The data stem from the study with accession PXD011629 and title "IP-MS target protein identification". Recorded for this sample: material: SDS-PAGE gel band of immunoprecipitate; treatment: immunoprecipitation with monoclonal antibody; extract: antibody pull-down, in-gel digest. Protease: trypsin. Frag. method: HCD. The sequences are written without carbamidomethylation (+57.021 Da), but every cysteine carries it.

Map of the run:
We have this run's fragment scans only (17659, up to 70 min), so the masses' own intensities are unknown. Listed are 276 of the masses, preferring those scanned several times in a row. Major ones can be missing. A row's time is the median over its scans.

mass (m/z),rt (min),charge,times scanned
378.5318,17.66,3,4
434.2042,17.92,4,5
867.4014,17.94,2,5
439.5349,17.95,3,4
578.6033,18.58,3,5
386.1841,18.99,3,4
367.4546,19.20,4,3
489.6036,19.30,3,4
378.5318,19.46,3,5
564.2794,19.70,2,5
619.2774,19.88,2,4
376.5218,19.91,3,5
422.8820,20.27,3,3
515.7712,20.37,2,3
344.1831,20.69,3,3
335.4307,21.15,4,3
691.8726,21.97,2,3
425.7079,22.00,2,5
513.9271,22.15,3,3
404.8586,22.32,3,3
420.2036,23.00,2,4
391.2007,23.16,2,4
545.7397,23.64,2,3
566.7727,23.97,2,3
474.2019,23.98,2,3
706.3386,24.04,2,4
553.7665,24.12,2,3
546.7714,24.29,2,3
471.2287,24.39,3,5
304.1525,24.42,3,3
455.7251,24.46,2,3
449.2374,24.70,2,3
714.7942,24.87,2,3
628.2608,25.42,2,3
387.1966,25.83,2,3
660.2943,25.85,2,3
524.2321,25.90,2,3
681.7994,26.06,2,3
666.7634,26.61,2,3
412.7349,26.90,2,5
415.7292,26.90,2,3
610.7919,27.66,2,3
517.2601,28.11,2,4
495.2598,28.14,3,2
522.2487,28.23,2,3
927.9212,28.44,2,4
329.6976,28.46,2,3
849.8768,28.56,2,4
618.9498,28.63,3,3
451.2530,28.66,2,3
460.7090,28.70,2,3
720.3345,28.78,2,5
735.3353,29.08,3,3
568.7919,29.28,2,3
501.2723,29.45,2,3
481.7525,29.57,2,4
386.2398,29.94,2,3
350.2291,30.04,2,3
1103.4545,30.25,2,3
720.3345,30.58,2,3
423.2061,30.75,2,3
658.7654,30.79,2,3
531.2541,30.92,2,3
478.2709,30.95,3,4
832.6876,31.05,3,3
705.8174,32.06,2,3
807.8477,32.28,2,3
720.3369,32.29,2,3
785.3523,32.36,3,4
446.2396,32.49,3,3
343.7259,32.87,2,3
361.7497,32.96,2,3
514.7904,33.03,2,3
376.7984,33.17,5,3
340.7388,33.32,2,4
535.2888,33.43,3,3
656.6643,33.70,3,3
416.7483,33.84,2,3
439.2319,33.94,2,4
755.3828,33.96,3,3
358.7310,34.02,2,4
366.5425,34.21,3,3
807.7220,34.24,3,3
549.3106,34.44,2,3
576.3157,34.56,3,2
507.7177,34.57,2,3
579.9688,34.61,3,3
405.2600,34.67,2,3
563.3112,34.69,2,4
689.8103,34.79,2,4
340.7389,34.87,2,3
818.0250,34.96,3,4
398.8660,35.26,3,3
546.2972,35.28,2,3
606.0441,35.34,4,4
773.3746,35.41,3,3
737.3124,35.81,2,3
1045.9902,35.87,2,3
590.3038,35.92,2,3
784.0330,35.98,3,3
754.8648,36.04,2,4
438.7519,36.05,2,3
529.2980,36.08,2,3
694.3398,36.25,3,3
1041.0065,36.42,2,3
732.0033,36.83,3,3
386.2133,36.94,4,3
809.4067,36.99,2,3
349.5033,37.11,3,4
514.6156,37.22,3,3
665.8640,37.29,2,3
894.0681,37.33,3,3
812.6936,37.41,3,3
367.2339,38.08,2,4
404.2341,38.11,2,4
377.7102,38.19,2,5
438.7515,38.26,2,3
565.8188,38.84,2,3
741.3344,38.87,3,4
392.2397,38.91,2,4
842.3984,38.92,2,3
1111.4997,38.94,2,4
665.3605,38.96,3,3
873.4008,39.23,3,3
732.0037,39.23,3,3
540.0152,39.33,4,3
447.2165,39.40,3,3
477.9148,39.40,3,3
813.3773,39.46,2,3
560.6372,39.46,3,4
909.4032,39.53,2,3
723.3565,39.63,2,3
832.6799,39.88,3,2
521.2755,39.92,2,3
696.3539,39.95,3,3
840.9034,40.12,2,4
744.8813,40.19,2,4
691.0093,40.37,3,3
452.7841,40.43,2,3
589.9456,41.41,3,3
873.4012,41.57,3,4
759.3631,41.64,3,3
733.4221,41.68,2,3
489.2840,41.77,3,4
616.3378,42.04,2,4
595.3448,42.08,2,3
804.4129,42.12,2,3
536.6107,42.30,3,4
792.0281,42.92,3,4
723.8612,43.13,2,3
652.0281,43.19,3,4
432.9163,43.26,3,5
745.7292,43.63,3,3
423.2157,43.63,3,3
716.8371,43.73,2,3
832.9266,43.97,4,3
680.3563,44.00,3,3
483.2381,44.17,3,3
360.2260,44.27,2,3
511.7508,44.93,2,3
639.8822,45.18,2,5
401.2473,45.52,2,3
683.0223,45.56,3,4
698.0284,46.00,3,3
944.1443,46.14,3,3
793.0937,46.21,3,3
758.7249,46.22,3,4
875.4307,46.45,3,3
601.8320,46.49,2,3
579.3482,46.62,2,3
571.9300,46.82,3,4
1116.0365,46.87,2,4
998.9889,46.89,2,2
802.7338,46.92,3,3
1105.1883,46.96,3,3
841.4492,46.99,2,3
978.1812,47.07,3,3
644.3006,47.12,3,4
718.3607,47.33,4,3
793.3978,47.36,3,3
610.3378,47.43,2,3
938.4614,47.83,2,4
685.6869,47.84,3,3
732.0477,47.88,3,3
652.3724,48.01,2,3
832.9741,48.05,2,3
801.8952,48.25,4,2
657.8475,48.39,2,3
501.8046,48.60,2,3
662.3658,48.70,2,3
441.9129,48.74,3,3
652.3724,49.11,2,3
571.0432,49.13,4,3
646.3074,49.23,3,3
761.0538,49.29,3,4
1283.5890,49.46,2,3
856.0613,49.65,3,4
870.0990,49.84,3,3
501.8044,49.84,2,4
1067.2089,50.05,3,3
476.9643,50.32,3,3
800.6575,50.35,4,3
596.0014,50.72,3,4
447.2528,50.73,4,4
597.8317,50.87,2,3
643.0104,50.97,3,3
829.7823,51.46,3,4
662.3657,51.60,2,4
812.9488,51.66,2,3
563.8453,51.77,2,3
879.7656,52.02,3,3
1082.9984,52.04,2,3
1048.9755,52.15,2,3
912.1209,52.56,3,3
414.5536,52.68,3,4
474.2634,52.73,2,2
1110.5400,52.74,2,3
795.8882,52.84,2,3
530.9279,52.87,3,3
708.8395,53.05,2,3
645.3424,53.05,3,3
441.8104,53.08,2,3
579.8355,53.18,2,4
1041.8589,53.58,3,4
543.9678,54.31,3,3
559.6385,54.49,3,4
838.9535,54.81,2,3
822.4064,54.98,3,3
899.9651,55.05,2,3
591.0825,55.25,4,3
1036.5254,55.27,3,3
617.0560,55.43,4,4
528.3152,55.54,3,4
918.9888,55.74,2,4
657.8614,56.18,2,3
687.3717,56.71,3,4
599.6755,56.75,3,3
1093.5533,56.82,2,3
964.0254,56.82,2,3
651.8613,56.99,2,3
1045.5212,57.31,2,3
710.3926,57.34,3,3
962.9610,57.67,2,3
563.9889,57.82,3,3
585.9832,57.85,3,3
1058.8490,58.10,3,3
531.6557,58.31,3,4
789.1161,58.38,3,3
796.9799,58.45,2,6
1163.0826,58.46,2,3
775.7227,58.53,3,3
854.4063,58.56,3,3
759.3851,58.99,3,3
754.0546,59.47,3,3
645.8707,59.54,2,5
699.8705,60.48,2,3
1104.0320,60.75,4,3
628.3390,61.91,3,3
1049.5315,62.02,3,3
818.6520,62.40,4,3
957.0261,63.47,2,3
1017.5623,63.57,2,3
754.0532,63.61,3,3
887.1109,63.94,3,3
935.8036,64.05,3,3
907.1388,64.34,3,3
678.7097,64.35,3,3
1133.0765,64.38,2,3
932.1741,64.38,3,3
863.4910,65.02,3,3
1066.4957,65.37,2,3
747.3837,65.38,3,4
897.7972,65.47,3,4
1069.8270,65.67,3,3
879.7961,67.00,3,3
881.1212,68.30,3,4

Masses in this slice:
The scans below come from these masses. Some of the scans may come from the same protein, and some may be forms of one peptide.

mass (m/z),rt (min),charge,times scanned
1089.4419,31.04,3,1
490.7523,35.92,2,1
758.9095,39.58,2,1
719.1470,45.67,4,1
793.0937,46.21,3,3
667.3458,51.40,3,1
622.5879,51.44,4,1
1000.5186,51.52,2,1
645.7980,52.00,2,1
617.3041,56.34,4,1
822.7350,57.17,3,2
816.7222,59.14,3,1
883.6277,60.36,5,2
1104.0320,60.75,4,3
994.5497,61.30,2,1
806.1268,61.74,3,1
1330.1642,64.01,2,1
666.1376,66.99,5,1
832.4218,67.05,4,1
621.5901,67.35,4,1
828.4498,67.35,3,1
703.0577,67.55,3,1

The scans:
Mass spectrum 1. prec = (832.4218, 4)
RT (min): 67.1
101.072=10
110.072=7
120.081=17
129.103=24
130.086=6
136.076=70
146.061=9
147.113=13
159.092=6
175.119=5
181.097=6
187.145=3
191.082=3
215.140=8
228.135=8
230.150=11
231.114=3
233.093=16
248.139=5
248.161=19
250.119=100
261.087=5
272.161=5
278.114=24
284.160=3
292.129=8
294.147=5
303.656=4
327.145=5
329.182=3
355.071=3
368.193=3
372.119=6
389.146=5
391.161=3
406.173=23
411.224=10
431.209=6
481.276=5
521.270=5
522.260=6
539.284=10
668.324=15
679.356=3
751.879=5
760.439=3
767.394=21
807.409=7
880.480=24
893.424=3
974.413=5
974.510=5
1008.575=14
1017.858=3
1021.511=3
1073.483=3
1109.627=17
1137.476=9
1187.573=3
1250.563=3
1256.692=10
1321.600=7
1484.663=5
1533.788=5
Peptide candidates:
1. NYQFDFLRPQHSLFNYFTKLVEQYTK, high, 99%
Source protein: Splicing factor 3A subunit 1 (SF3A1, Q15459, Homo sapiens)
Assigned peaks: [(101.072, "immonium Q"), (110.072, "immonium H"), (120.081, "immonium F"), (129.103, "y1-H2O"), (130.086, "y1-NH3"), (136.076, "immonium Y"), (147.113, "y1"), (230.150, "y2-H2O"), (248.161, "y2"), (250.119, "a2"), (261.087, "b2-NH3"), (278.114, "b2"), (292.129, "internal YQ"), (389.146, "b3-NH3"), (391.161, "internal QFD"), (406.173, "b3"), (411.224, "y3"), (521.270, "y4-H2O"), (522.260, "y4-NH3"), (539.284, "y4"), (668.324, "y5"), (767.394, "y6"), (880.480, "y7"), (974.510, "y23³⁺"), (1008.575, "y8"), (1109.627, "y9"), (1256.692, "y10"), (1533.788, "y12")]

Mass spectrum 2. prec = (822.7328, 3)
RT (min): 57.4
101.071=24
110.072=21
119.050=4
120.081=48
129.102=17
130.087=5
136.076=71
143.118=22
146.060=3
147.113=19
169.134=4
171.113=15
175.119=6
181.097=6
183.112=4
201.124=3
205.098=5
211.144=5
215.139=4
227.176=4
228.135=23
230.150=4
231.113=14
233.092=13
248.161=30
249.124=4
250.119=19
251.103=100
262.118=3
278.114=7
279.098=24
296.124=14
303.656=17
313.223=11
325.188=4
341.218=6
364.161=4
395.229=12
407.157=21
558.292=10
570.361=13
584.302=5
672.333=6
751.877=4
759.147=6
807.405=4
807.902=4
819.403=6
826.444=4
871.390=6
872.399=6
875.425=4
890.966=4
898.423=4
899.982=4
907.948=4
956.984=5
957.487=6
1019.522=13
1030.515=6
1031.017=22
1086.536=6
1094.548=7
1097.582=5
Peptide candidates:
1. N(deam)YQFDFLRPQHSLFNYFTK, fairly high, 95%
Source protein: Splicing factor 3A subunit 1 (SF3A1, Q15459, Homo sapiens)
Assigned peaks: [(101.071, "immonium Q"), (110.072, "immonium H"), (120.081, "immonium F"), (129.102, "y1-H2O"), (130.087, "y1-NH3"), (136.076, "immonium Y"), (147.113, "y1"), (183.112, "internal SL-H2O"), (201.124, "internal SL"), (230.150, "y2-H2O"), (231.113, "internal FT-H2O"), (248.161, "y2"), (249.124, "internal FT"), (250.119, "internal NY-CO"), (251.103, "a2"), (262.118, "internal FN"), (278.114, "internal NY"), (279.098, "b2"), (395.229, "y3"), (407.157, "b3"), (558.292, "y4"), (672.333, "y5"), (819.403, "y6"), (890.966, "y14-NH3²⁺"), (956.984, "y15²⁺"), (957.487, "y15²⁺ M+1"), (1019.522, "y8"), (1030.515, "y16²⁺"), (1094.548, "y17²⁺")]

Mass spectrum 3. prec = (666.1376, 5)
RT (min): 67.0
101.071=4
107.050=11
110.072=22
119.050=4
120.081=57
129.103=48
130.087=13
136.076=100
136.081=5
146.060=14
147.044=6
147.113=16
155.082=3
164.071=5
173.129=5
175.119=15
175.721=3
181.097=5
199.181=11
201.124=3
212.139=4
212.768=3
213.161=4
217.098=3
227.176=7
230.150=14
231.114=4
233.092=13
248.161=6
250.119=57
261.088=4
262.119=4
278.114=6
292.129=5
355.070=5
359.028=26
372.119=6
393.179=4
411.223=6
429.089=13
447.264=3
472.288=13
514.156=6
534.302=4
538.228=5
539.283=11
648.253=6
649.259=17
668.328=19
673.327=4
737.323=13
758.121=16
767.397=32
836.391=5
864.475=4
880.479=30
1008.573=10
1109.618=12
The same neutral mass as scan 1, in a different charge state and at about the same time. Shared peaks include scan 1's y2, y3, y4, y5, y6, y7, y8 and y9.
Peptide candidates:
1. NYQFDFLRPQHSLFNYFTKLVEQYTK, fairly high, 90%
Source protein: Splicing factor 3A subunit 1 (SF3A1, Q15459, Homo sapiens)
Assigned peaks: [(101.071, "immonium Q"), (110.072, "immonium H"), (120.081, "immonium F"), (129.103, "y1-H2O"), (130.087, "y1-NH3"), (136.076, "immonium Y"), (147.113, "y1"), (173.129, "internal SL-CO"), (201.124, "internal SL"), (213.161, "internal LV"), (230.150, "y2-H2O"), (248.161, "y2"), (250.119, "a2"), (261.088, "b2-NH3"), (262.119, "internal FN"), (278.114, "b2"), (292.129, "internal YQ"), (393.179, "internal QYT"), (411.223, "y3"), (538.228, "internal QFDF"), (539.283, "y4"), (668.328, "y5"), (767.397, "y6"), (880.479, "y7"), (1008.573, "y8"), (1109.618, "y9")]

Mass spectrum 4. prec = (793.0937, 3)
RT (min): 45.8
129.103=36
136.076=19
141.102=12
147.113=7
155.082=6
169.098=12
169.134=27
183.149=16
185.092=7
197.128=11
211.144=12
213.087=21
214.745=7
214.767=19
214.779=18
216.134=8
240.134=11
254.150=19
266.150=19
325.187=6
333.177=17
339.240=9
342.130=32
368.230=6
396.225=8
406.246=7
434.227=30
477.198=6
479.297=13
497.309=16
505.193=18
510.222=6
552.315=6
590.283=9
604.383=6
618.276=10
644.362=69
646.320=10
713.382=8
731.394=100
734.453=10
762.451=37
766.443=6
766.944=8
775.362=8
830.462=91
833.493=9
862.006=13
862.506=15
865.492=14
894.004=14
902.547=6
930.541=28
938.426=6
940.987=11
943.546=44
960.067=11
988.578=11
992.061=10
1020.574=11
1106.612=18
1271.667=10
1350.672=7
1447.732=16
Peptide candidates:
1. ASKPLPPAPAPDEYLVSPITGEK, high, 99%
Source protein: Splicing factor 3A subunit 1 (SF3A1, Q15459, Homo sapiens)
Assigned peaks: [(129.103, "y1-H2O"), (136.076, "immonium Y"), (141.102, "internal PA-CO"), (147.113, "y1"), (169.098, "internal PA"), (183.149, "internal PL-CO"), (185.092, "internal SP"), (211.144, "internal PL"), (213.087, "internal PD"), (216.134, "internal SK"), (240.134, "internal APA"), (266.150, "internal PPA"), (333.177, "y3"), (339.240, "internal KPL"), (342.130, "internal PDE"), (434.227, "y4"), (479.297, "b5-H2O"), (497.309, "b5"), (505.193, "internal PDEY"), (510.222, "internal PAPDE"), (618.276, "internal PDEYL"), (644.362, "y6"), (713.382, "y7-H2O"), (731.394, "y7"), (734.453, "a8"), (762.451, "b8"), (830.462, "y8"), (902.547, "a10"), (930.541, "b10"), (940.987, "y18²⁺"), (943.546, "y9"), (1106.612, "y10"), (1271.667, "b13"), (1350.672, "y12"), (1447.732, "y13")]

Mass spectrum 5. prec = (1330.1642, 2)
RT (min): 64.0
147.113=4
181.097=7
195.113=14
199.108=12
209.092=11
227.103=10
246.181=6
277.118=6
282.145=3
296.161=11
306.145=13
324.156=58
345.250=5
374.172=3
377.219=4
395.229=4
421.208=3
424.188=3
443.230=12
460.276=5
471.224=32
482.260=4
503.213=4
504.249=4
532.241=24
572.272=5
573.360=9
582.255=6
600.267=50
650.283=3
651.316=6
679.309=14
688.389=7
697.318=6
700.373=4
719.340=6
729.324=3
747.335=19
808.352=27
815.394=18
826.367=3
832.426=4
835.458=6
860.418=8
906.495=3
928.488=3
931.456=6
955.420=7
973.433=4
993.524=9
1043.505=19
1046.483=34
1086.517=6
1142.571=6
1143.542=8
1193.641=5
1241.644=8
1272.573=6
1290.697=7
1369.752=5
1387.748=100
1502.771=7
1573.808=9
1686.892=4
Peptide candidates:
1. EPPPEFEFIADPPSISAFDLDVVK, high, 99%
Source protein: Splicing factor 3A subunit 1 (SF3A1, Q15459, Homo sapiens)
Assigned peaks: [(147.113, "y1"), (195.113, "internal PP"), (199.108, "a2"), (209.092, "b2-H2O"), (227.103, "b2"), (246.181, "y2"), (277.118, "internal EF"), (282.145, "internal PPS"), (296.161, "a3"), (306.145, "b3-H2O"), (324.156, "b3"), (345.250, "y3"), (374.172, "internal PEF"), (395.229, "internal PPSI"), (421.208, "b4"), (424.188, "internal FEF"), (460.276, "y4"), (471.224, "internal PPEF"), (482.260, "internal PPSIS"), (503.213, "internal PEFE"), (532.241, "b5-H2O"), (573.360, "y5"), (600.267, "internal PPEFE"), (650.283, "internal PEFEF"), (679.309, "b6-H2O"), (688.389, "y6"), (697.318, "b6"), (747.335, "internal PPEFEF"), (808.352, "b7-H2O"), (826.367, "b7"), (835.458, "y7"), (906.495, "y8"), (955.420, "b8-H2O"), (973.433, "b8"), (993.524, "y9"), (1086.517, "b9"), (1193.641, "y11"), (1272.573, "b11"), (1290.697, "y12"), (1387.748, "y13"), (1502.771, "y14"), (1573.808, "y15"), (1686.892, "y16")]

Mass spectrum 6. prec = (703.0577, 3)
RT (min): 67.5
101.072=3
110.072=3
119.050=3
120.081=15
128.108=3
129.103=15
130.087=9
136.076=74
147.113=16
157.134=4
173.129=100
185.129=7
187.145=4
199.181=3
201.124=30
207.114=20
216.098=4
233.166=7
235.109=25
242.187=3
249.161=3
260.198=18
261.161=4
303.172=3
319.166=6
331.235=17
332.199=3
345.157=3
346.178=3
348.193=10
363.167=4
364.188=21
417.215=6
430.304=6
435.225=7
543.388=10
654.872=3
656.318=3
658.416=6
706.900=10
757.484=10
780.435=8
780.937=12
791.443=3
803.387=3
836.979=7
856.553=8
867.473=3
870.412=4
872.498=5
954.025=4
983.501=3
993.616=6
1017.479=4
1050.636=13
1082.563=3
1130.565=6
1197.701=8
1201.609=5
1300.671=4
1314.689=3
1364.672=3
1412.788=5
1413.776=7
Peptide candidates:
1. SLYALFSQFGHVVDIVALK, high, 99%
Source protein: U2 small nuclear ribonucleoprotein B'' (SNRPB2, P08579, Homo sapiens)
Assigned peaks: [(101.072, "immonium Q"), (110.072, "immonium H"), (120.081, "immonium F"), (129.103, "y1-H2O"), (130.087, "y1-NH3"), (136.076, "immonium Y"), (147.113, "y1"), (157.134, "internal AL-CO"), (173.129, "a2"), (185.129, "internal AL"), (201.124, "b2"), (207.114, "internal YA-CO"), (216.098, "internal SQ"), (233.166, "internal LF-CO"), (235.109, "internal YA"), (242.187, "y2-H2O"), (260.198, "y2"), (261.161, "internal LF"), (331.235, "y3"), (332.199, "internal ALF"), (345.157, "internal FSQ-H2O"), (346.178, "b3-H2O"), (348.193, "internal LYA"), (363.167, "internal FSQ"), (364.188, "b3"), (417.215, "b4-H2O"), (430.304, "y4"), (435.225, "b4"), (543.388, "y5"), (654.872, "y12-NH3²⁺"), (658.416, "y6"), (706.900, "y13²⁺"), (757.484, "y7"), (780.435, "y14²⁺"), (780.937, "y14²⁺ M+1"), (836.979, "y15²⁺"), (856.553, "y8"), (872.498, "y16²⁺"), (954.025, "y17²⁺"), (993.616, "y9"), (1050.636, "y10"), (1197.701, "y11"), (1412.788, "y13")]

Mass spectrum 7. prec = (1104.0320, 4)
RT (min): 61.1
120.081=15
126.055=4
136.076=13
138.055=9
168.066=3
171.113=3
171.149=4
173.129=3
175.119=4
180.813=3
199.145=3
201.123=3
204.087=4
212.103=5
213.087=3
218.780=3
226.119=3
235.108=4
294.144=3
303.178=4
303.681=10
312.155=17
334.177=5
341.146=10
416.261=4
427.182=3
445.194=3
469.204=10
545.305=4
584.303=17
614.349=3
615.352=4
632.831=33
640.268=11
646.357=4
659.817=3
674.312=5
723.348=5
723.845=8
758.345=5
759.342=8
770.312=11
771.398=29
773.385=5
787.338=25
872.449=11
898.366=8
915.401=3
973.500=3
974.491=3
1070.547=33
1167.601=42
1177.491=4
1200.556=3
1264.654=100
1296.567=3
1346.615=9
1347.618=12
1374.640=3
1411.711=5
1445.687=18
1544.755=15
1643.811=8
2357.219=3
Peptide candidates:
1. VAYAQIDWHDFVVVETVDFQPNEQGNFPPPTTPEELGAR, fairly high, 90%
Source protein: Splicing factor 3A subunit 1 (SF3A1, Q15459, Homo sapiens)
Assigned peaks: [(120.081, "immonium F"), (136.076, "immonium Y"), (171.113, "b2"), (171.149, "internal VV-CO"), (173.129, "internal TV-CO"), (175.119, "y1"), (199.145, "internal VV"), (201.123, "internal TV"), (212.103, "internal PN"), (226.119, "internal QP"), (235.108, "internal AY"), (303.178, "y3"), (334.177, "b3"), (341.146, "internal PNE"), (416.261, "y4"), (445.194, "internal ETVD"), (469.204, "internal QPNE"), (545.305, "y5"), (584.303, "y11²⁺"), (632.831, "y12²⁺"), (640.268, "internal PNEQGN"), (646.357, "b6"), (723.348, "b12²⁺"), (723.845, "b12²⁺ M+1"), (771.398, "y7"), (872.449, "y8"), (973.500, "y9"), (1070.547, "y10"), (1167.601, "y11"), (1264.654, "y12"), (1346.615, "b11"), (1347.618, "b11 M+1"), (1411.711, "y13"), (1445.687, "b12"), (1544.755, "b13"), (1643.811, "b14")]

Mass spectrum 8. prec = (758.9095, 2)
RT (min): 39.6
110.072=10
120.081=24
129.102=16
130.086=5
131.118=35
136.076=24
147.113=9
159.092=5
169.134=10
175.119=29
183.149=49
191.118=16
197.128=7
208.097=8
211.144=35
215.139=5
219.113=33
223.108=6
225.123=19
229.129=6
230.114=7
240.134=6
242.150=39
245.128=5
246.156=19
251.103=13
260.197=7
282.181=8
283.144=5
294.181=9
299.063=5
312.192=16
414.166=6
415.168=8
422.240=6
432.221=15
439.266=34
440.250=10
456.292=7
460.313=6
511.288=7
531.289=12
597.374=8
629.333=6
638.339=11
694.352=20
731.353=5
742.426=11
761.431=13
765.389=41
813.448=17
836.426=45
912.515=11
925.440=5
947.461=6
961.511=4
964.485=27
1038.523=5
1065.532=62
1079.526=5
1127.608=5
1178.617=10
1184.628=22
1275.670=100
Peptide candidates:
1. LQPLTQAAYVGEAR, high, 99%
Source protein: Programmed cell death protein 7 (PDCD7, Q8N8D1, Homo sapiens)
Assigned peaks: [(136.076, "immonium Y"), (175.119, "y1"), (183.149, "internal PL-CO"), (197.128, "internal LT-H2O"), (211.144, "internal PL"), (215.139, "internal LT"), (225.123, "b2-NH3"), (229.129, "y2-NH3"), (230.114, "internal TQ"), (242.150, "b2"), (246.156, "y2"), (294.181, "internal PLT-H2O"), (312.192, "internal PLT"), (432.221, "y4"), (440.250, "internal QPLT"), (511.288, "internal PLTQA"), (531.289, "y5"), (629.333, "y12-H2O²⁺"), (638.339, "y12²⁺"), (694.352, "y6"), (765.389, "y7"), (836.426, "y8"), (947.461, "y9-NH3"), (964.485, "y9"), (1065.532, "y10"), (1178.617, "y11"), (1275.670, "y12")]

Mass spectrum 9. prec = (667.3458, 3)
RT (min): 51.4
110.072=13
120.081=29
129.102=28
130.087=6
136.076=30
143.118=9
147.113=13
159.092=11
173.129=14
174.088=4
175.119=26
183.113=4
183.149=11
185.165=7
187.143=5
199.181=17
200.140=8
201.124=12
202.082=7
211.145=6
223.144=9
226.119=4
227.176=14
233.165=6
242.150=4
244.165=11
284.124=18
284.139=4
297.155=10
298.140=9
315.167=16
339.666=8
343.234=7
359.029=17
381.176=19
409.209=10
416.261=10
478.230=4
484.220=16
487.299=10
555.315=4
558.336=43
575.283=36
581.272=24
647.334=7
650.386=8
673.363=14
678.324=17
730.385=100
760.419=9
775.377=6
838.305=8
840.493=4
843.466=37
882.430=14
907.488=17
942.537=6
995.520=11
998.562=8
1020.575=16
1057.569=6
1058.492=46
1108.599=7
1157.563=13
Peptide candidates:
1. WPEAPPPPADVLGDAALQR, fairly high, 95%
2. PWEAPPPPADVLGDAALQR, very low, 5%
Source protein: Programmed cell death protein 7 (PDCD7, Q8N8D1, Homo sapiens)
Assigned peaks (best match): [(159.092, "immonium W"), (175.119, "y1"), (242.150, "internal LQ"), (284.124, "internal PAD"), (284.139, "b2"), (298.140, "internal PEA"), (381.176, "internal PPAD"), (416.261, "y3"), (478.230, "internal PPPAD"), (484.220, "b4"), (487.299, "y4"), (558.336, "y5"), (575.283, "internal PPPPAD"), (581.272, "b5"), (673.363, "y6"), (678.324, "b6"), (730.385, "y7"), (775.377, "b7"), (843.466, "y8"), (942.537, "y9"), (1057.569, "y10"), (1058.492, "b10"), (1157.563, "b11")]

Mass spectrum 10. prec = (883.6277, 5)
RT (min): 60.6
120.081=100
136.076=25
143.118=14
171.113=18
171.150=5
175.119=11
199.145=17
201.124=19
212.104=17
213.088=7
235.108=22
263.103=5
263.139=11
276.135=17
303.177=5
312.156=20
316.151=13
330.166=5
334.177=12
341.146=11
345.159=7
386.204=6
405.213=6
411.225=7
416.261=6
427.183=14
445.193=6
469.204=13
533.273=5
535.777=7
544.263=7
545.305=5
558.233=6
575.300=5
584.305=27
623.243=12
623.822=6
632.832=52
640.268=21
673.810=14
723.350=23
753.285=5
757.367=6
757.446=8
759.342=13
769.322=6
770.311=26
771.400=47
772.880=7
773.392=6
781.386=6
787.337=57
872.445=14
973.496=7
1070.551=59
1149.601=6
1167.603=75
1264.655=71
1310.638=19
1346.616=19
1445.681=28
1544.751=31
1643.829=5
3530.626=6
Peptide candidates:
1. VAYAQIDWHDFVVVETVDFQPNEQGNFPPPTTPEELGAR at M+1, fairly high, 85%
Source protein: Splicing factor 3A subunit 1 (SF3A1, Q15459, Homo sapiens)
Assigned peaks: [(120.081, "immonium F"), (136.076, "immonium Y"), (143.118, "a2"), (171.113, "b2"), (171.150, "internal VV-CO"), (175.119, "y1"), (199.145, "internal VV"), (201.124, "internal TV"), (212.104, "internal PN"), (235.108, "internal AY"), (263.103, "internal DF"), (276.135, "internal FQ"), (303.177, "y3"), (312.156, "internal VET-H2O"), (316.151, "internal TVD"), (330.166, "internal VET"), (334.177, "b3"), (341.146, "internal PNE"), (386.204, "y7²⁺"), (405.213, "b4"), (416.261, "y4"), (445.193, "internal ETVD"), (469.204, "internal QPNE"), (533.273, "b5"), (535.777, "y10²⁺"), (545.305, "y5"), (575.300, "y11-H2O²⁺"), (584.305, "y11²⁺"), (623.822, "y12-H2O²⁺"), (632.832, "y12²⁺"), (640.268, "internal PNEQGN"), (673.810, "b11²⁺"), (723.350, "b12²⁺"), (771.400, "y7"), (772.880, "b13²⁺"), (872.445, "y8"), (973.496, "y9"), (1070.551, "y10"), (1149.601, "y11-H2O"), (1167.603, "y11"), (1264.655, "y12"), (1346.616, "b11"), (1445.681, "b12"), (1544.751, "b13"), (1643.829, "b14")]

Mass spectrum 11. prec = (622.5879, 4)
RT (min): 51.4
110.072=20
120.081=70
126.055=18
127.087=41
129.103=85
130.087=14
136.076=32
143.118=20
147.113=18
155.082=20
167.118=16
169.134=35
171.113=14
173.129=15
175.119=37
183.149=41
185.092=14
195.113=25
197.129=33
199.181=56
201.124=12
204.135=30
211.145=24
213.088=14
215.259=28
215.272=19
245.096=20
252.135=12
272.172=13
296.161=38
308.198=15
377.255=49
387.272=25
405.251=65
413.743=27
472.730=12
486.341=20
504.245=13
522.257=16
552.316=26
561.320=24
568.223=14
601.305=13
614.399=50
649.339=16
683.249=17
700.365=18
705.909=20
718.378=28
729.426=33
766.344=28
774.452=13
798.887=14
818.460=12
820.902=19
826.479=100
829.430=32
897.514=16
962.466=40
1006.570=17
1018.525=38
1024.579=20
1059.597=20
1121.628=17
Peptide candidates:
1. VPPPPETPM(ox)PPPLPPTPDQVIVR, high, 99%
Source protein: Splicing factor 3A subunit 1 (SF3A1, Q15459, Homo sapiens)
Assigned peaks: [(169.134, "a2"), (175.119, "y1"), (197.129, "b2"), (296.161, "internal PPT"), (308.198, "internal PPL"), (387.272, "y3"), (405.251, "internal PPPL"), (413.743, "y7²⁺"), (486.341, "y4"), (522.257, "internal PPPET"), (552.316, "y10-H2O²⁺"), (561.320, "y10²⁺"), (614.399, "y5"), (649.339, "internal PM(ox)PPPL"), (700.365, "b7-H2O"), (705.909, "y13-H2O²⁺"), (718.378, "b7"), (729.426, "y6"), (826.479, "y7"), (962.466, "b9"), (1006.570, "y9-H2O"), (1024.579, "y9"), (1121.628, "y10")]

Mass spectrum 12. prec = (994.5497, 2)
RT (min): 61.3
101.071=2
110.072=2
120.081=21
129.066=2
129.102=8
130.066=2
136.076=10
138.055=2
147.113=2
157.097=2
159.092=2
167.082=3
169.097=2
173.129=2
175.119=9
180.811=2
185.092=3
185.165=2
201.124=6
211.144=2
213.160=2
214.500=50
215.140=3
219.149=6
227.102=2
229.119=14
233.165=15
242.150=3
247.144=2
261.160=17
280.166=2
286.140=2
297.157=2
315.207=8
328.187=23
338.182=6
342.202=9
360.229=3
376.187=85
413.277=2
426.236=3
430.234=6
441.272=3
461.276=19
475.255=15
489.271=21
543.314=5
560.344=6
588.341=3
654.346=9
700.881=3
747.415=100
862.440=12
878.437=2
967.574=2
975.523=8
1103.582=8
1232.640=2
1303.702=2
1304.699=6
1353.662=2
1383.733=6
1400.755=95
Peptide candidates:
1. FLDLVPSLQLDPAQIYR, high, 99%
Source protein: DNA dC->dU-editing enzyme APOBEC-3B (APOBEC3B, Q9UH17, Homo sapiens) (or a close relative)
Assigned peaks: [(101.071, "immonium Q"), (120.081, "immonium F"), (136.076, "immonium Y"), (157.097, "internal PS-CO"), (167.082, "internal PS-H2O"), (169.097, "internal PA"), (173.129, "internal SL-CO"), (175.119, "y1"), (185.092, "internal PS"), (185.165, "internal LV-CO"), (201.124, "internal SL"), (213.160, "internal LV"), (229.119, "internal LD"), (233.165, "a2"), (242.150, "internal LQ"), (261.160, "b2"), (297.157, "internal PAQ"), (328.187, "internal DLV"), (338.182, "y2"), (342.202, "internal LDL"), (376.187, "b3"), (426.236, "internal PSLQ"), (441.272, "internal LDLV"), (461.276, "a4"), (489.271, "b4"), (560.344, "a5"), (588.341, "b5"), (654.346, "internal PSLQLD"), (700.881, "y12²⁺"), (747.415, "y6"), (862.440, "y7"), (975.523, "y8"), (1103.582, "y9"), (1303.702, "y11"), (1383.733, "y12-NH3"), (1400.755, "y12")]

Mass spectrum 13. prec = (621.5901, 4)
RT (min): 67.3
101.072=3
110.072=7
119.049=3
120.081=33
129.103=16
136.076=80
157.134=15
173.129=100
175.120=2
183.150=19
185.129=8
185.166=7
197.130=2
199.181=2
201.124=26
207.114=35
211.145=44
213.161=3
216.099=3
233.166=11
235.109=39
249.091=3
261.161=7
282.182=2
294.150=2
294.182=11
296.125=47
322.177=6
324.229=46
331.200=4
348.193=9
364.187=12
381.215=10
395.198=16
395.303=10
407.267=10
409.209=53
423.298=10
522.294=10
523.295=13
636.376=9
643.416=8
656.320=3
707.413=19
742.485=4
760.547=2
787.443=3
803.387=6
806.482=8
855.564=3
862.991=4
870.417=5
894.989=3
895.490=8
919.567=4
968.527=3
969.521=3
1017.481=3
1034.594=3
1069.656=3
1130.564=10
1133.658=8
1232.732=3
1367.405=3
Compared with scan 6, this peptide measures about 376.18 Da heavier. Shared peaks include scan 6's b2 and b3. Shifted by that mass: that scan's y1 to 523.295 (y4 here), y2 to 636.376 (y5 here), y3 to 707.413 (y6 here), y4 to 806.482 (y7 here), y5 to 919.567 (y8 here).
Peptide candidates:
1. SLYALFSQFGHVVDIVALKTM(ox)K, high, 99%
Source protein: U2 small nuclear ribonucleoprotein B'' (SNRPB2, P08579, Homo sapiens)
Assigned peaks: [(101.072, "immonium Q"), (110.072, "immonium H"), (120.081, "immonium F"), (129.103, "y1-H2O"), (136.076, "immonium Y"), (157.134, "internal AL-CO"), (173.129, "a2"), (185.129, "internal AL"), (185.166, "internal IV-CO"), (201.124, "b2"), (207.114, "internal YA-CO"), (213.161, "internal IV"), (216.099, "internal SQ"), (233.166, "internal LF-CO"), (235.109, "internal YA"), (249.091, "internal TM(ox)"), (261.161, "internal LF"), (294.150, "y2"), (331.200, "y3-CH4SO"), (348.193, "internal LYA"), (364.187, "b3"), (395.198, "y3"), (523.295, "y4"), (636.376, "y5"), (643.416, "y6-CH4SO"), (707.413, "y6"), (742.485, "y7-CH4SO"), (787.443, "y14²⁺"), (806.482, "y7"), (855.564, "y8-CH4SO"), (862.991, "y16-CH4SO²⁺"), (894.989, "y16²⁺"), (919.567, "y8"), (968.527, "y17²⁺"), (1034.594, "y9"), (1133.658, "y10"), (1232.732, "y11")]

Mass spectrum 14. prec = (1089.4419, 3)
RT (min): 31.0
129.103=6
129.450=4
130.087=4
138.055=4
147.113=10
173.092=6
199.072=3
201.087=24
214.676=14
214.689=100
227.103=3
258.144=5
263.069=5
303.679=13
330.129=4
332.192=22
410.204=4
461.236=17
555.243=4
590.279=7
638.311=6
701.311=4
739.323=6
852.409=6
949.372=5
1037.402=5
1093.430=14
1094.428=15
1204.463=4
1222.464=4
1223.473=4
Peptide candidates:
1. AEEPPSQLDQDTQVQDM(ox)DEGSDDEEEGQK at M+1, fairly high, 90%
Source protein: Splicing factor 3A subunit 1 (SF3A1, Q15459, Homo sapiens)
Assigned peaks: [(129.103, "y1-H2O"), (130.087, "y1-NH3"), (147.113, "y1"), (173.092, "a2"), (201.087, "b2"), (227.103, "internal EP"), (258.144, "y2-NH3"), (263.069, "internal DM(ox)"), (330.129, "b3"), (332.192, "y3"), (410.204, "internal PPSQ"), (461.236, "y4"), (590.279, "y5"), (638.311, "internal PPSQLD"), (701.311, "y6-H2O"), (739.323, "b7"), (852.409, "b8"), (949.372, "y8"), (1093.430, "y10"), (1094.428, "y10 M+1"), (1204.463, "y11-H2O"), (1222.464, "y11"), (1223.473, "y11 M+1")]

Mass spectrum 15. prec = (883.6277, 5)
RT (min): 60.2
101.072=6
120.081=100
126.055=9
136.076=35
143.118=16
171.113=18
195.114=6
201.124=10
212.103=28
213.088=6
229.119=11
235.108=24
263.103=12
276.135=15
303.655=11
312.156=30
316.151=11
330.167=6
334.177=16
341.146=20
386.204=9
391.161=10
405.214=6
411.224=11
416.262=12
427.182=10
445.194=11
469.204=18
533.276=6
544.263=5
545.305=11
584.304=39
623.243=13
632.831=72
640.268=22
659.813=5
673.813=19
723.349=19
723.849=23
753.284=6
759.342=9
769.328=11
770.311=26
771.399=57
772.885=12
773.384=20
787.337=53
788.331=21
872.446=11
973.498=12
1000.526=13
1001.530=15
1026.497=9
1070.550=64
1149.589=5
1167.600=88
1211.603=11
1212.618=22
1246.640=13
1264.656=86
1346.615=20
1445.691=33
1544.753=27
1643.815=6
Peptide candidates:
1. VAYAQIDWHDFVVVETVDFQPNEQGNFPPPTTPEELGAR at M+1, medium, 75%
2. VAYAQIDWHDFVVVETVDFQPN(deam)EQGNFPPPTTPEELGAR, very low, 5%
Source protein: Splicing factor 3A subunit 1 (SF3A1, Q15459, Homo sapiens)
Assigned peaks (best match): [(101.072, "immonium Q"), (120.081, "immonium F"), (136.076, "immonium Y"), (143.118, "a2"), (171.113, "b2"), (195.114, "internal PP"), (201.124, "internal TV"), (212.103, "internal PN"), (229.119, "internal ID"), (235.108, "internal AY"), (263.103, "internal DF"), (276.135, "internal FQ"), (312.156, "internal VET-H2O"), (316.151, "internal TVD"), (330.167, "internal VET"), (334.177, "b3"), (341.146, "internal PNE"), (386.204, "y7²⁺"), (391.161, "internal DFQ"), (405.214, "b4"), (416.262, "y4"), (445.194, "internal ETVD"), (469.204, "internal QPNE"), (533.276, "b5"), (545.305, "y5"), (584.304, "y11²⁺"), (632.831, "y12²⁺"), (640.268, "internal PNEQGN"), (673.813, "b11²⁺"), (723.349, "b12²⁺"), (723.849, "b12²⁺ M+1"), (771.399, "y7"), (772.885, "b13²⁺"), (773.384, "b13²⁺ M+1"), (872.446, "y8"), (973.498, "y9"), (1070.550, "y10"), (1149.589, "y11-H2O"), (1167.600, "y11"), (1246.640, "y12-H2O"), (1264.656, "y12"), (1346.615, "b11"), (1445.691, "b12"), (1544.753, "b13"), (1643.815, "b14")]

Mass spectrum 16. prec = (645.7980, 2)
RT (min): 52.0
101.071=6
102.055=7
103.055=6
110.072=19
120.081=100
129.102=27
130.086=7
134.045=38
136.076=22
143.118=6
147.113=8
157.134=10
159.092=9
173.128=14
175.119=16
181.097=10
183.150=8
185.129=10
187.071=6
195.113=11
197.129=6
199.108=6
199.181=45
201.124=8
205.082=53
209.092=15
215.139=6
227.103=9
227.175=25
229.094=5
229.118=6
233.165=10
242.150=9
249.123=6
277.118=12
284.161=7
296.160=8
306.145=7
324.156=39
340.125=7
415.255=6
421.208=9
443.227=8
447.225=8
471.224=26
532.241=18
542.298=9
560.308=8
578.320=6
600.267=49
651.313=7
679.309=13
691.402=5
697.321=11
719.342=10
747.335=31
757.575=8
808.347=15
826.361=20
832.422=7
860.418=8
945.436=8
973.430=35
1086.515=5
Compared with scan 5, this peptide measures about 1368.73 Da lighter. Shared peaks include scan 5's b2, b3, b4, b6, b7, b8 and b9. Shifted by that mass: scan 5's y15 to 205.082 (y2 here).
Peptide candidates:
1. EPPPEFEFIAD, high, 99%
Source protein: Splicing factor 3A subunit 1 (SF3A1, Q15459, Homo sapiens)
Assigned peaks: [(102.055, "a1"), (120.081, "immonium F"), (134.045, "y1"), (157.134, "internal IA-CO"), (185.129, "internal IA"), (187.071, "y2-H2O"), (195.113, "internal PP"), (199.108, "a2"), (205.082, "y2"), (209.092, "b2-H2O"), (227.103, "b2"), (249.123, "internal EF-CO"), (277.118, "internal EF"), (296.160, "a3"), (306.145, "b3-H2O"), (324.156, "b3"), (421.208, "b4"), (447.225, "y4-H2O"), (471.224, "internal PPEF"), (532.241, "b5-H2O"), (600.267, "internal PPEFE"), (679.309, "b6-H2O"), (697.321, "b6"), (747.335, "internal PPEFEF"), (808.347, "b7-H2O"), (826.361, "b7"), (945.436, "a8"), (973.430, "b8"), (1086.515, "b9")]

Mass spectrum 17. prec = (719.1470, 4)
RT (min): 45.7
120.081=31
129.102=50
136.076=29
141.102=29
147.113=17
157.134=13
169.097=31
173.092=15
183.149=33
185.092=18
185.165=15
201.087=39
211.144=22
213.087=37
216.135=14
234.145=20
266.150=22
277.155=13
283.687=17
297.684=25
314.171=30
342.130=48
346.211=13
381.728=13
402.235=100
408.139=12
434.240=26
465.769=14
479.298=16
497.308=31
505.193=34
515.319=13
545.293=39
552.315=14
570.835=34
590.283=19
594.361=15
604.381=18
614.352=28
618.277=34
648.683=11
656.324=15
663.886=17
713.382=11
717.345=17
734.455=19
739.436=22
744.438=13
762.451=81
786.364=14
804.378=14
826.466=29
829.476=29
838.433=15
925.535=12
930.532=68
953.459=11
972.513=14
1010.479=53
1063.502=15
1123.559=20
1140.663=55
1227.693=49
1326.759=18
Against scan 4, this peptide measures about 496.30 Da heavier. The peaks in common include scan 4's b5, b8, b10 and y1. Moved by the same mass: scan 4's y3 to 829.476 (y8 here), y6 to 1140.663 (y11 here), y7 to 1227.693 (y12 here), y8 to 1326.759 (y13 here).
Peptide candidates:
1. ASKPLPPAPAPDEYLVSPITGEKIPASK, high, 99%
Source protein: Splicing factor 3A subunit 1 (SF3A1, Q15459, Homo sapiens)
Assigned peaks: [(129.102, "y1-H2O"), (136.076, "immonium Y"), (141.102, "internal PA-CO"), (147.113, "y1"), (169.097, "internal PA"), (183.149, "internal PL-CO"), (185.092, "internal SP"), (211.144, "internal PL"), (213.087, "internal PD"), (216.135, "y2-H2O"), (234.145, "y2"), (266.150, "internal PPA"), (277.155, "internal YL"), (297.684, "b6²⁺"), (342.130, "internal PDE"), (346.211, "b7²⁺"), (381.728, "b8²⁺"), (402.235, "y4"), (408.139, "internal DEY"), (434.240, "internal PPAPA"), (479.298, "b5-H2O"), (497.308, "b5"), (505.193, "internal PDEY"), (515.319, "y5"), (570.835, "y11²⁺"), (594.361, "b6"), (614.352, "y12²⁺"), (618.277, "internal PDEYL"), (648.683, "y18³⁺"), (663.886, "y13²⁺"), (717.345, "internal PDEYLV"), (734.455, "a8"), (744.438, "b8-H2O"), (762.451, "b8"), (829.476, "y8"), (930.532, "b10"), (1140.663, "y11"), (1227.693, "y12"), (1326.759, "y13")]

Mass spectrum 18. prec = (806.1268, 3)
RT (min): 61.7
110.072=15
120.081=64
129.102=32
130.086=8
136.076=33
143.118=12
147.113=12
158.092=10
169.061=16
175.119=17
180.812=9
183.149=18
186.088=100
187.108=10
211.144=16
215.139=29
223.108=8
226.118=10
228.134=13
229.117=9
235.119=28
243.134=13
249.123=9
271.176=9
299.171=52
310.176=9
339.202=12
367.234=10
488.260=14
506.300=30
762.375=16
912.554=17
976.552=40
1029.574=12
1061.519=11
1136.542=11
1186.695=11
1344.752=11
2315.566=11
Peptide candidates:
1. ANLLEIAPHLSAPLPIM(ox)LPVYK, fairly high, 90%
Source protein: Glycerol-3-phosphate dehydrogenase, mitochondrial (GPD2, P43304, Homo sapiens)
Assigned peaks: [(110.072, "immonium H"), (129.102, "y1-H2O"), (130.086, "y1-NH3"), (136.076, "immonium Y"), (147.113, "y1"), (158.092, "a2"), (169.061, "b2-NH3"), (183.149, "internal PL-CO"), (186.088, "b2"), (211.144, "internal PL"), (215.139, "internal LE-CO"), (228.134, "internal NL"), (235.119, "internal PH"), (243.134, "internal LE"), (271.176, "a3"), (299.171, "b3"), (310.176, "y2"), (506.300, "y4"), (912.554, "y8-CH4SO"), (976.552, "y8"), (1186.695, "y10"), (1344.752, "y12")]

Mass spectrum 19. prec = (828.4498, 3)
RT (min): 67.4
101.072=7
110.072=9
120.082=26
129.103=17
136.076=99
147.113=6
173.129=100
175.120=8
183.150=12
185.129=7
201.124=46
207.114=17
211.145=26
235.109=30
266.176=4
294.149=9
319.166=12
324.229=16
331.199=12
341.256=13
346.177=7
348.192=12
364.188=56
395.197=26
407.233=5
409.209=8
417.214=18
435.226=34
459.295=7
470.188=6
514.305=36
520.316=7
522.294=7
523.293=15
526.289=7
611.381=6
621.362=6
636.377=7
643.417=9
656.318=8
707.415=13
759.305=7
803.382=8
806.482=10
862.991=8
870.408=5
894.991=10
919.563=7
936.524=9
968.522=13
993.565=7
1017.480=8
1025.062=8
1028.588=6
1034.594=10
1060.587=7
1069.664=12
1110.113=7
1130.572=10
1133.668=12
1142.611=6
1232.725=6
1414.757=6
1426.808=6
The same neutral mass as scan 13, in a different charge state and at about the same time. Recurring here: that scan's y6, y7, y8, y9, y10, y11, y16²⁺ and y17²⁺.
Peptide candidates:
1. SLYALFSQFGHVVDIVALKTM(ox)K, high, 99%
Source protein: U2 small nuclear ribonucleoprotein B'' (SNRPB2, P08579, Homo sapiens)
Assigned peaks: [(101.072, "immonium Q"), (110.072, "immonium H"), (120.082, "immonium F"), (129.103, "y1-H2O"), (136.076, "immonium Y"), (147.113, "y1"), (173.129, "a2"), (185.129, "internal AL"), (201.124, "b2"), (207.114, "internal YA-CO"), (235.109, "internal YA"), (294.149, "y2"), (331.199, "y3-CH4SO"), (346.177, "b3-H2O"), (348.192, "internal LYA"), (364.188, "b3"), (395.197, "y3"), (407.233, "a4"), (417.214, "b4-H2O"), (435.226, "b4"), (459.295, "y4-CH4SO"), (523.293, "y4"), (636.377, "y5"), (643.417, "y6-CH4SO"), (707.415, "y6"), (806.482, "y7"), (862.991, "y16-CH4SO²⁺"), (894.991, "y16²⁺"), (919.563, "y8"), (936.524, "y17-CH4SO²⁺"), (968.522, "y17²⁺"), (1025.062, "y18²⁺"), (1028.588, "y19-CH4SO²⁺"), (1034.594, "y9"), (1060.587, "y19²⁺"), (1069.664, "y10-CH4SO"), (1133.668, "y10"), (1232.725, "y11"), (1426.808, "y13")]

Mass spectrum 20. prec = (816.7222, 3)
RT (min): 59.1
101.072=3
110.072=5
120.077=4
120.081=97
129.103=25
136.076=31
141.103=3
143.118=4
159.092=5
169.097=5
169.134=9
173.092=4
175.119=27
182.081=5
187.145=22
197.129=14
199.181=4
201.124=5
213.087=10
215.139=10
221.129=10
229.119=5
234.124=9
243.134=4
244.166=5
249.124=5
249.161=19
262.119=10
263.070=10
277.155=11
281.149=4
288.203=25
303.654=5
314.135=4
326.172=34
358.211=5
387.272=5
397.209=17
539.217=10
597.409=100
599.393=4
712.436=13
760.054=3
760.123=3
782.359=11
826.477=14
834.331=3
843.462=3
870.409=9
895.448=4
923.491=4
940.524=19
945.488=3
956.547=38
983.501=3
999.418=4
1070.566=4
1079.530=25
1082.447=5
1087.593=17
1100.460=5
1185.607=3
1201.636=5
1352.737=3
Peptide candidates:
1. YLM(ox)DPDTFTFNFNNDPLVLR, high, 99%
Source protein: DNA dC->dU-editing enzyme APOBEC-3B (APOBEC3B, Q9UH17, Homo sapiens)
Assigned peaks: [(120.081, "immonium F"), (136.076, "immonium Y"), (175.119, "y1"), (213.087, "internal DP"), (221.129, "internal TF-CO"), (234.124, "internal FN-CO"), (249.124, "internal TF"), (249.161, "a2"), (262.119, "internal FN"), (263.070, "internal M(ox)D"), (277.155, "b2"), (288.203, "y2"), (314.135, "internal PDT"), (326.172, "internal DPL"), (387.272, "y3"), (539.217, "b4"), (597.409, "y5"), (712.436, "y6"), (826.477, "y7"), (834.331, "b7-H2O"), (923.491, "y8-NH3"), (940.524, "y8"), (999.418, "b8"), (1070.566, "y9-NH3"), (1082.447, "b9-H2O"), (1087.593, "y9"), (1100.460, "b9"), (1201.636, "y10")]

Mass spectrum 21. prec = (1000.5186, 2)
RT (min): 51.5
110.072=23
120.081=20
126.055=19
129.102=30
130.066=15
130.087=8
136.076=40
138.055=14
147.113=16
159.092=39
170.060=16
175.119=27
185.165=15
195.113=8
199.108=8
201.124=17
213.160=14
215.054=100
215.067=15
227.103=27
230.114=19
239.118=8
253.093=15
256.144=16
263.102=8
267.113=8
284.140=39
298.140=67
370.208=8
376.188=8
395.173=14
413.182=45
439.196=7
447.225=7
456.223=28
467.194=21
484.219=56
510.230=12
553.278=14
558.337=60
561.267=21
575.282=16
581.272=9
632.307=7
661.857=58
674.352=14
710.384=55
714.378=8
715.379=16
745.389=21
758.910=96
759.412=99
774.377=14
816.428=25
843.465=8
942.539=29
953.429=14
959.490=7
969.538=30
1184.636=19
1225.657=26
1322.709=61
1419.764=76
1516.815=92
Same neutral mass as scan 9, in a different charge state and at about the same time. Shared peaks include scan 9's b2, b4, b5, y1, y5, y8 and y9.
Peptide candidates:
1. WPEAPPPPADVLGDAALQR, high, 99%
Source protein: Programmed cell death protein 7 (PDCD7, Q8N8D1, Homo sapiens)
Assigned peaks: [(159.092, "immonium W"), (175.119, "y1"), (185.165, "internal VL-CO"), (195.113, "internal PP"), (199.108, "internal PE-CO"), (213.160, "internal VL"), (227.103, "internal PE"), (256.144, "a2"), (284.140, "b2"), (298.140, "internal PEA"), (395.173, "b3-H2O"), (413.182, "b3"), (456.223, "a4"), (484.219, "b4"), (553.278, "a5"), (558.337, "y5"), (575.282, "internal PPPPAD"), (581.272, "b5"), (661.857, "y13²⁺"), (710.384, "y14²⁺"), (758.910, "y15²⁺"), (759.412, "y15²⁺ M+1"), (843.465, "y8"), (942.539, "y9"), (1225.657, "y12"), (1322.709, "y13"), (1419.764, "y14"), (1516.815, "y15")]

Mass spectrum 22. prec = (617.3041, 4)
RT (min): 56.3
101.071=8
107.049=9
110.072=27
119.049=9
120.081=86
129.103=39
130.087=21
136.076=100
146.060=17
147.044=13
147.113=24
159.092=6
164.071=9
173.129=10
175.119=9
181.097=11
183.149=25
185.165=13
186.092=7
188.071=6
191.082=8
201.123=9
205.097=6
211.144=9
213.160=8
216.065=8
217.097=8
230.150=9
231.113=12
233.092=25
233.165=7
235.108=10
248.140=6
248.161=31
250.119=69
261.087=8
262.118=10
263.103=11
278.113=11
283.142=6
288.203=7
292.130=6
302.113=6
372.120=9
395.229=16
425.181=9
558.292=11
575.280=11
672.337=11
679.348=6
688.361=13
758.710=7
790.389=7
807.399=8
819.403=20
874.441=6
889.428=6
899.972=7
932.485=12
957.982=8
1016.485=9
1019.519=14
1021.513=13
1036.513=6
The same neutral mass as scan 2, at another charge. A modification may sit on another residue here, which would move the fragments between the two sites. The peaks in common include that scan's y1, y2, y3, y4, y5, y6 and y8.
Peptide candidates:
1. NYQFDFLRPQ(deam)HSLFNYFTK, low, 55%
2. NYQFDFLRPQHSLFNYFTK at M+1, very low, 20%
3. NYQ(deam)FDFLRPQHSLFNYFTK, very low, 10%
Source protein: Splicing factor 3A subunit 1 (SF3A1, Q15459, Homo sapiens)
Assigned peaks (best match): [(101.071, "immonium Q"), (110.072, "immonium H"), (120.081, "immonium F"), (129.103, "y1-H2O"), (130.087, "y1-NH3"), (136.076, "immonium Y"), (147.113, "y1"), (173.129, "internal SL-CO"), (201.123, "internal SL"), (230.150, "y2-H2O"), (235.108, "internal FD-CO"), (248.161, "y2"), (250.119, "a2"), (261.087, "b2-NH3"), (262.118, "internal FN"), (263.103, "internal FD"), (278.113, "b2"), (292.130, "internal YQ"), (395.229, "y3"), (425.181, "internal FNY"), (558.292, "y4"), (672.337, "y5"), (819.403, "y6"), (889.428, "b14-NH3²⁺"), (899.972, "y14²⁺"), (932.485, "y7"), (1019.519, "y8")]

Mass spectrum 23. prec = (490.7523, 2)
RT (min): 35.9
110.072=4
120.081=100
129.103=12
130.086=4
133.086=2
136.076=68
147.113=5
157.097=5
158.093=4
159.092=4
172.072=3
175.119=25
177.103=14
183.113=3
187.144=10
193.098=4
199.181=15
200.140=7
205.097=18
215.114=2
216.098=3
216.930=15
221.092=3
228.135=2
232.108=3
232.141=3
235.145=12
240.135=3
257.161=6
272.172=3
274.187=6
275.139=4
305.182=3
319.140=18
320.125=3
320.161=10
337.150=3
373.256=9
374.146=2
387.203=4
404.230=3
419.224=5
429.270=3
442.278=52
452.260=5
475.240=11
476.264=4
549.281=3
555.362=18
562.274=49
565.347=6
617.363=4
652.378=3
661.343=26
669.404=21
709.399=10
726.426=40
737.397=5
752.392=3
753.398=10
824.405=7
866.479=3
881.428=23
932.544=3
Peptide candidates:
1. VGYVSGWGR, high, 99%
Source protein: Haptoglobin (HP, P00738, Homo sapiens)
Assigned peaks: [(129.103, "a2"), (136.076, "immonium Y"), (157.097, "b2"), (158.093, "y1-NH3"), (159.092, "immonium W"), (175.119, "y1"), (215.114, "y2-NH3"), (232.141, "y2"), (320.161, "b3"), (475.240, "y4"), (562.274, "y5"), (661.343, "y6"), (824.405, "y7"), (881.428, "y8")]

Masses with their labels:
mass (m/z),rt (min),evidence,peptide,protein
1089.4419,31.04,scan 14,AEEPPSQLDQDTQVQDM(ox)DEGSDDEEEGQK at M+1,SF3A1
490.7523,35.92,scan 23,VGYVSGWGR,HP
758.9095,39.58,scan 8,LQPLTQAAYVGEAR,PDCD7
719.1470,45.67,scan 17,ASKPLPPAPAPDEYLVSPITGEKIPASK,SF3A1
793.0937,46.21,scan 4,ASKPLPPAPAPDEYLVSPITGEK,SF3A1
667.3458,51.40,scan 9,WPEAPPPPADVLGDAALQR,PDCD7
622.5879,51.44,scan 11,VPPPPETPM(ox)PPPLPPTPDQVIVR,SF3A1
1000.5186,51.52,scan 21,WPEAPPPPADVLGDAALQR,PDCD7
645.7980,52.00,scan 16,EPPPEFEFIAD,SF3A1
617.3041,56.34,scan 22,NYQFDFLRPQ(deam)HSLFNYFTK (modification uncertain),SF3A1
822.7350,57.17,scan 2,N(deam)YQFDFLRPQHSLFNYFTK,SF3A1
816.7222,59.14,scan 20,YLM(ox)DPDTFTFNFNNDPLVLR,APOBEC3B
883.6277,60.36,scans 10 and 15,VAYAQIDWHDFVVVETVDFQPNEQGNFPPPTTPEELGAR at M+1,SF3A1
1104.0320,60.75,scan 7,VAYAQIDWHDFVVVETVDFQPNEQGNFPPPTTPEELGAR,SF3A1
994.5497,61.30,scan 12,FLDLVPSLQLDPAQIYR,APOBEC3B (or a close relative)
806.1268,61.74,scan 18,ANLLEIAPHLSAPLPIM(ox)LPVYK,GPD2
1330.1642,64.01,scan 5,EPPPEFEFIADPPSISAFDLDVVK,SF3A1
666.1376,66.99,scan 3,NYQFDFLRPQHSLFNYFTKLVEQYTK,SF3A1
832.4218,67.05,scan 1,NYQFDFLRPQHSLFNYFTKLVEQYTK,SF3A1
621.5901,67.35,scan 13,SLYALFSQFGHVVDIVALKTM(ox)K,SNRPB2
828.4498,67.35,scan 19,SLYALFSQFGHVVDIVALKTM(ox)K,SNRPB2
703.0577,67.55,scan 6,SLYALFSQFGHVVDIVALK,SNRPB2

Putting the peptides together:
- Scans 1, 2, 3, 4, 5, 7, 10, 11, 14, 15, 16, 17 and 22: 9 peptides of Splicing factor 3A subunit 1 (SF3A1, Q15459, Homo sapiens). These scans cover residues 145-168, 192-217, 269-307, 339-390 and 397-424 of its 793 residues.
- Scans 6, 13 and 19: 2 peptides of U2 small nuclear ribonucleoprotein B'' (SNRPB2, P08579, Homo sapiens). These scans cover residues 26-47 of its 225 residues.
- Scans 8, 9 and 21: 2 peptides of Programmed cell death protein 7 (PDCD7, Q8N8D1, Homo sapiens). These scans cover residues 122-140 and 223-236 of its 485 residues.
- Scans 12 and 20: 2 peptides of DNA dC->dU-editing enzyme APOBEC-3B (APOBEC3B, Q9UH17, Homo sapiens). These scans cover residues 191-210 and 258-274 of its 382 residues. 1 of the peptides could also come from a close relative.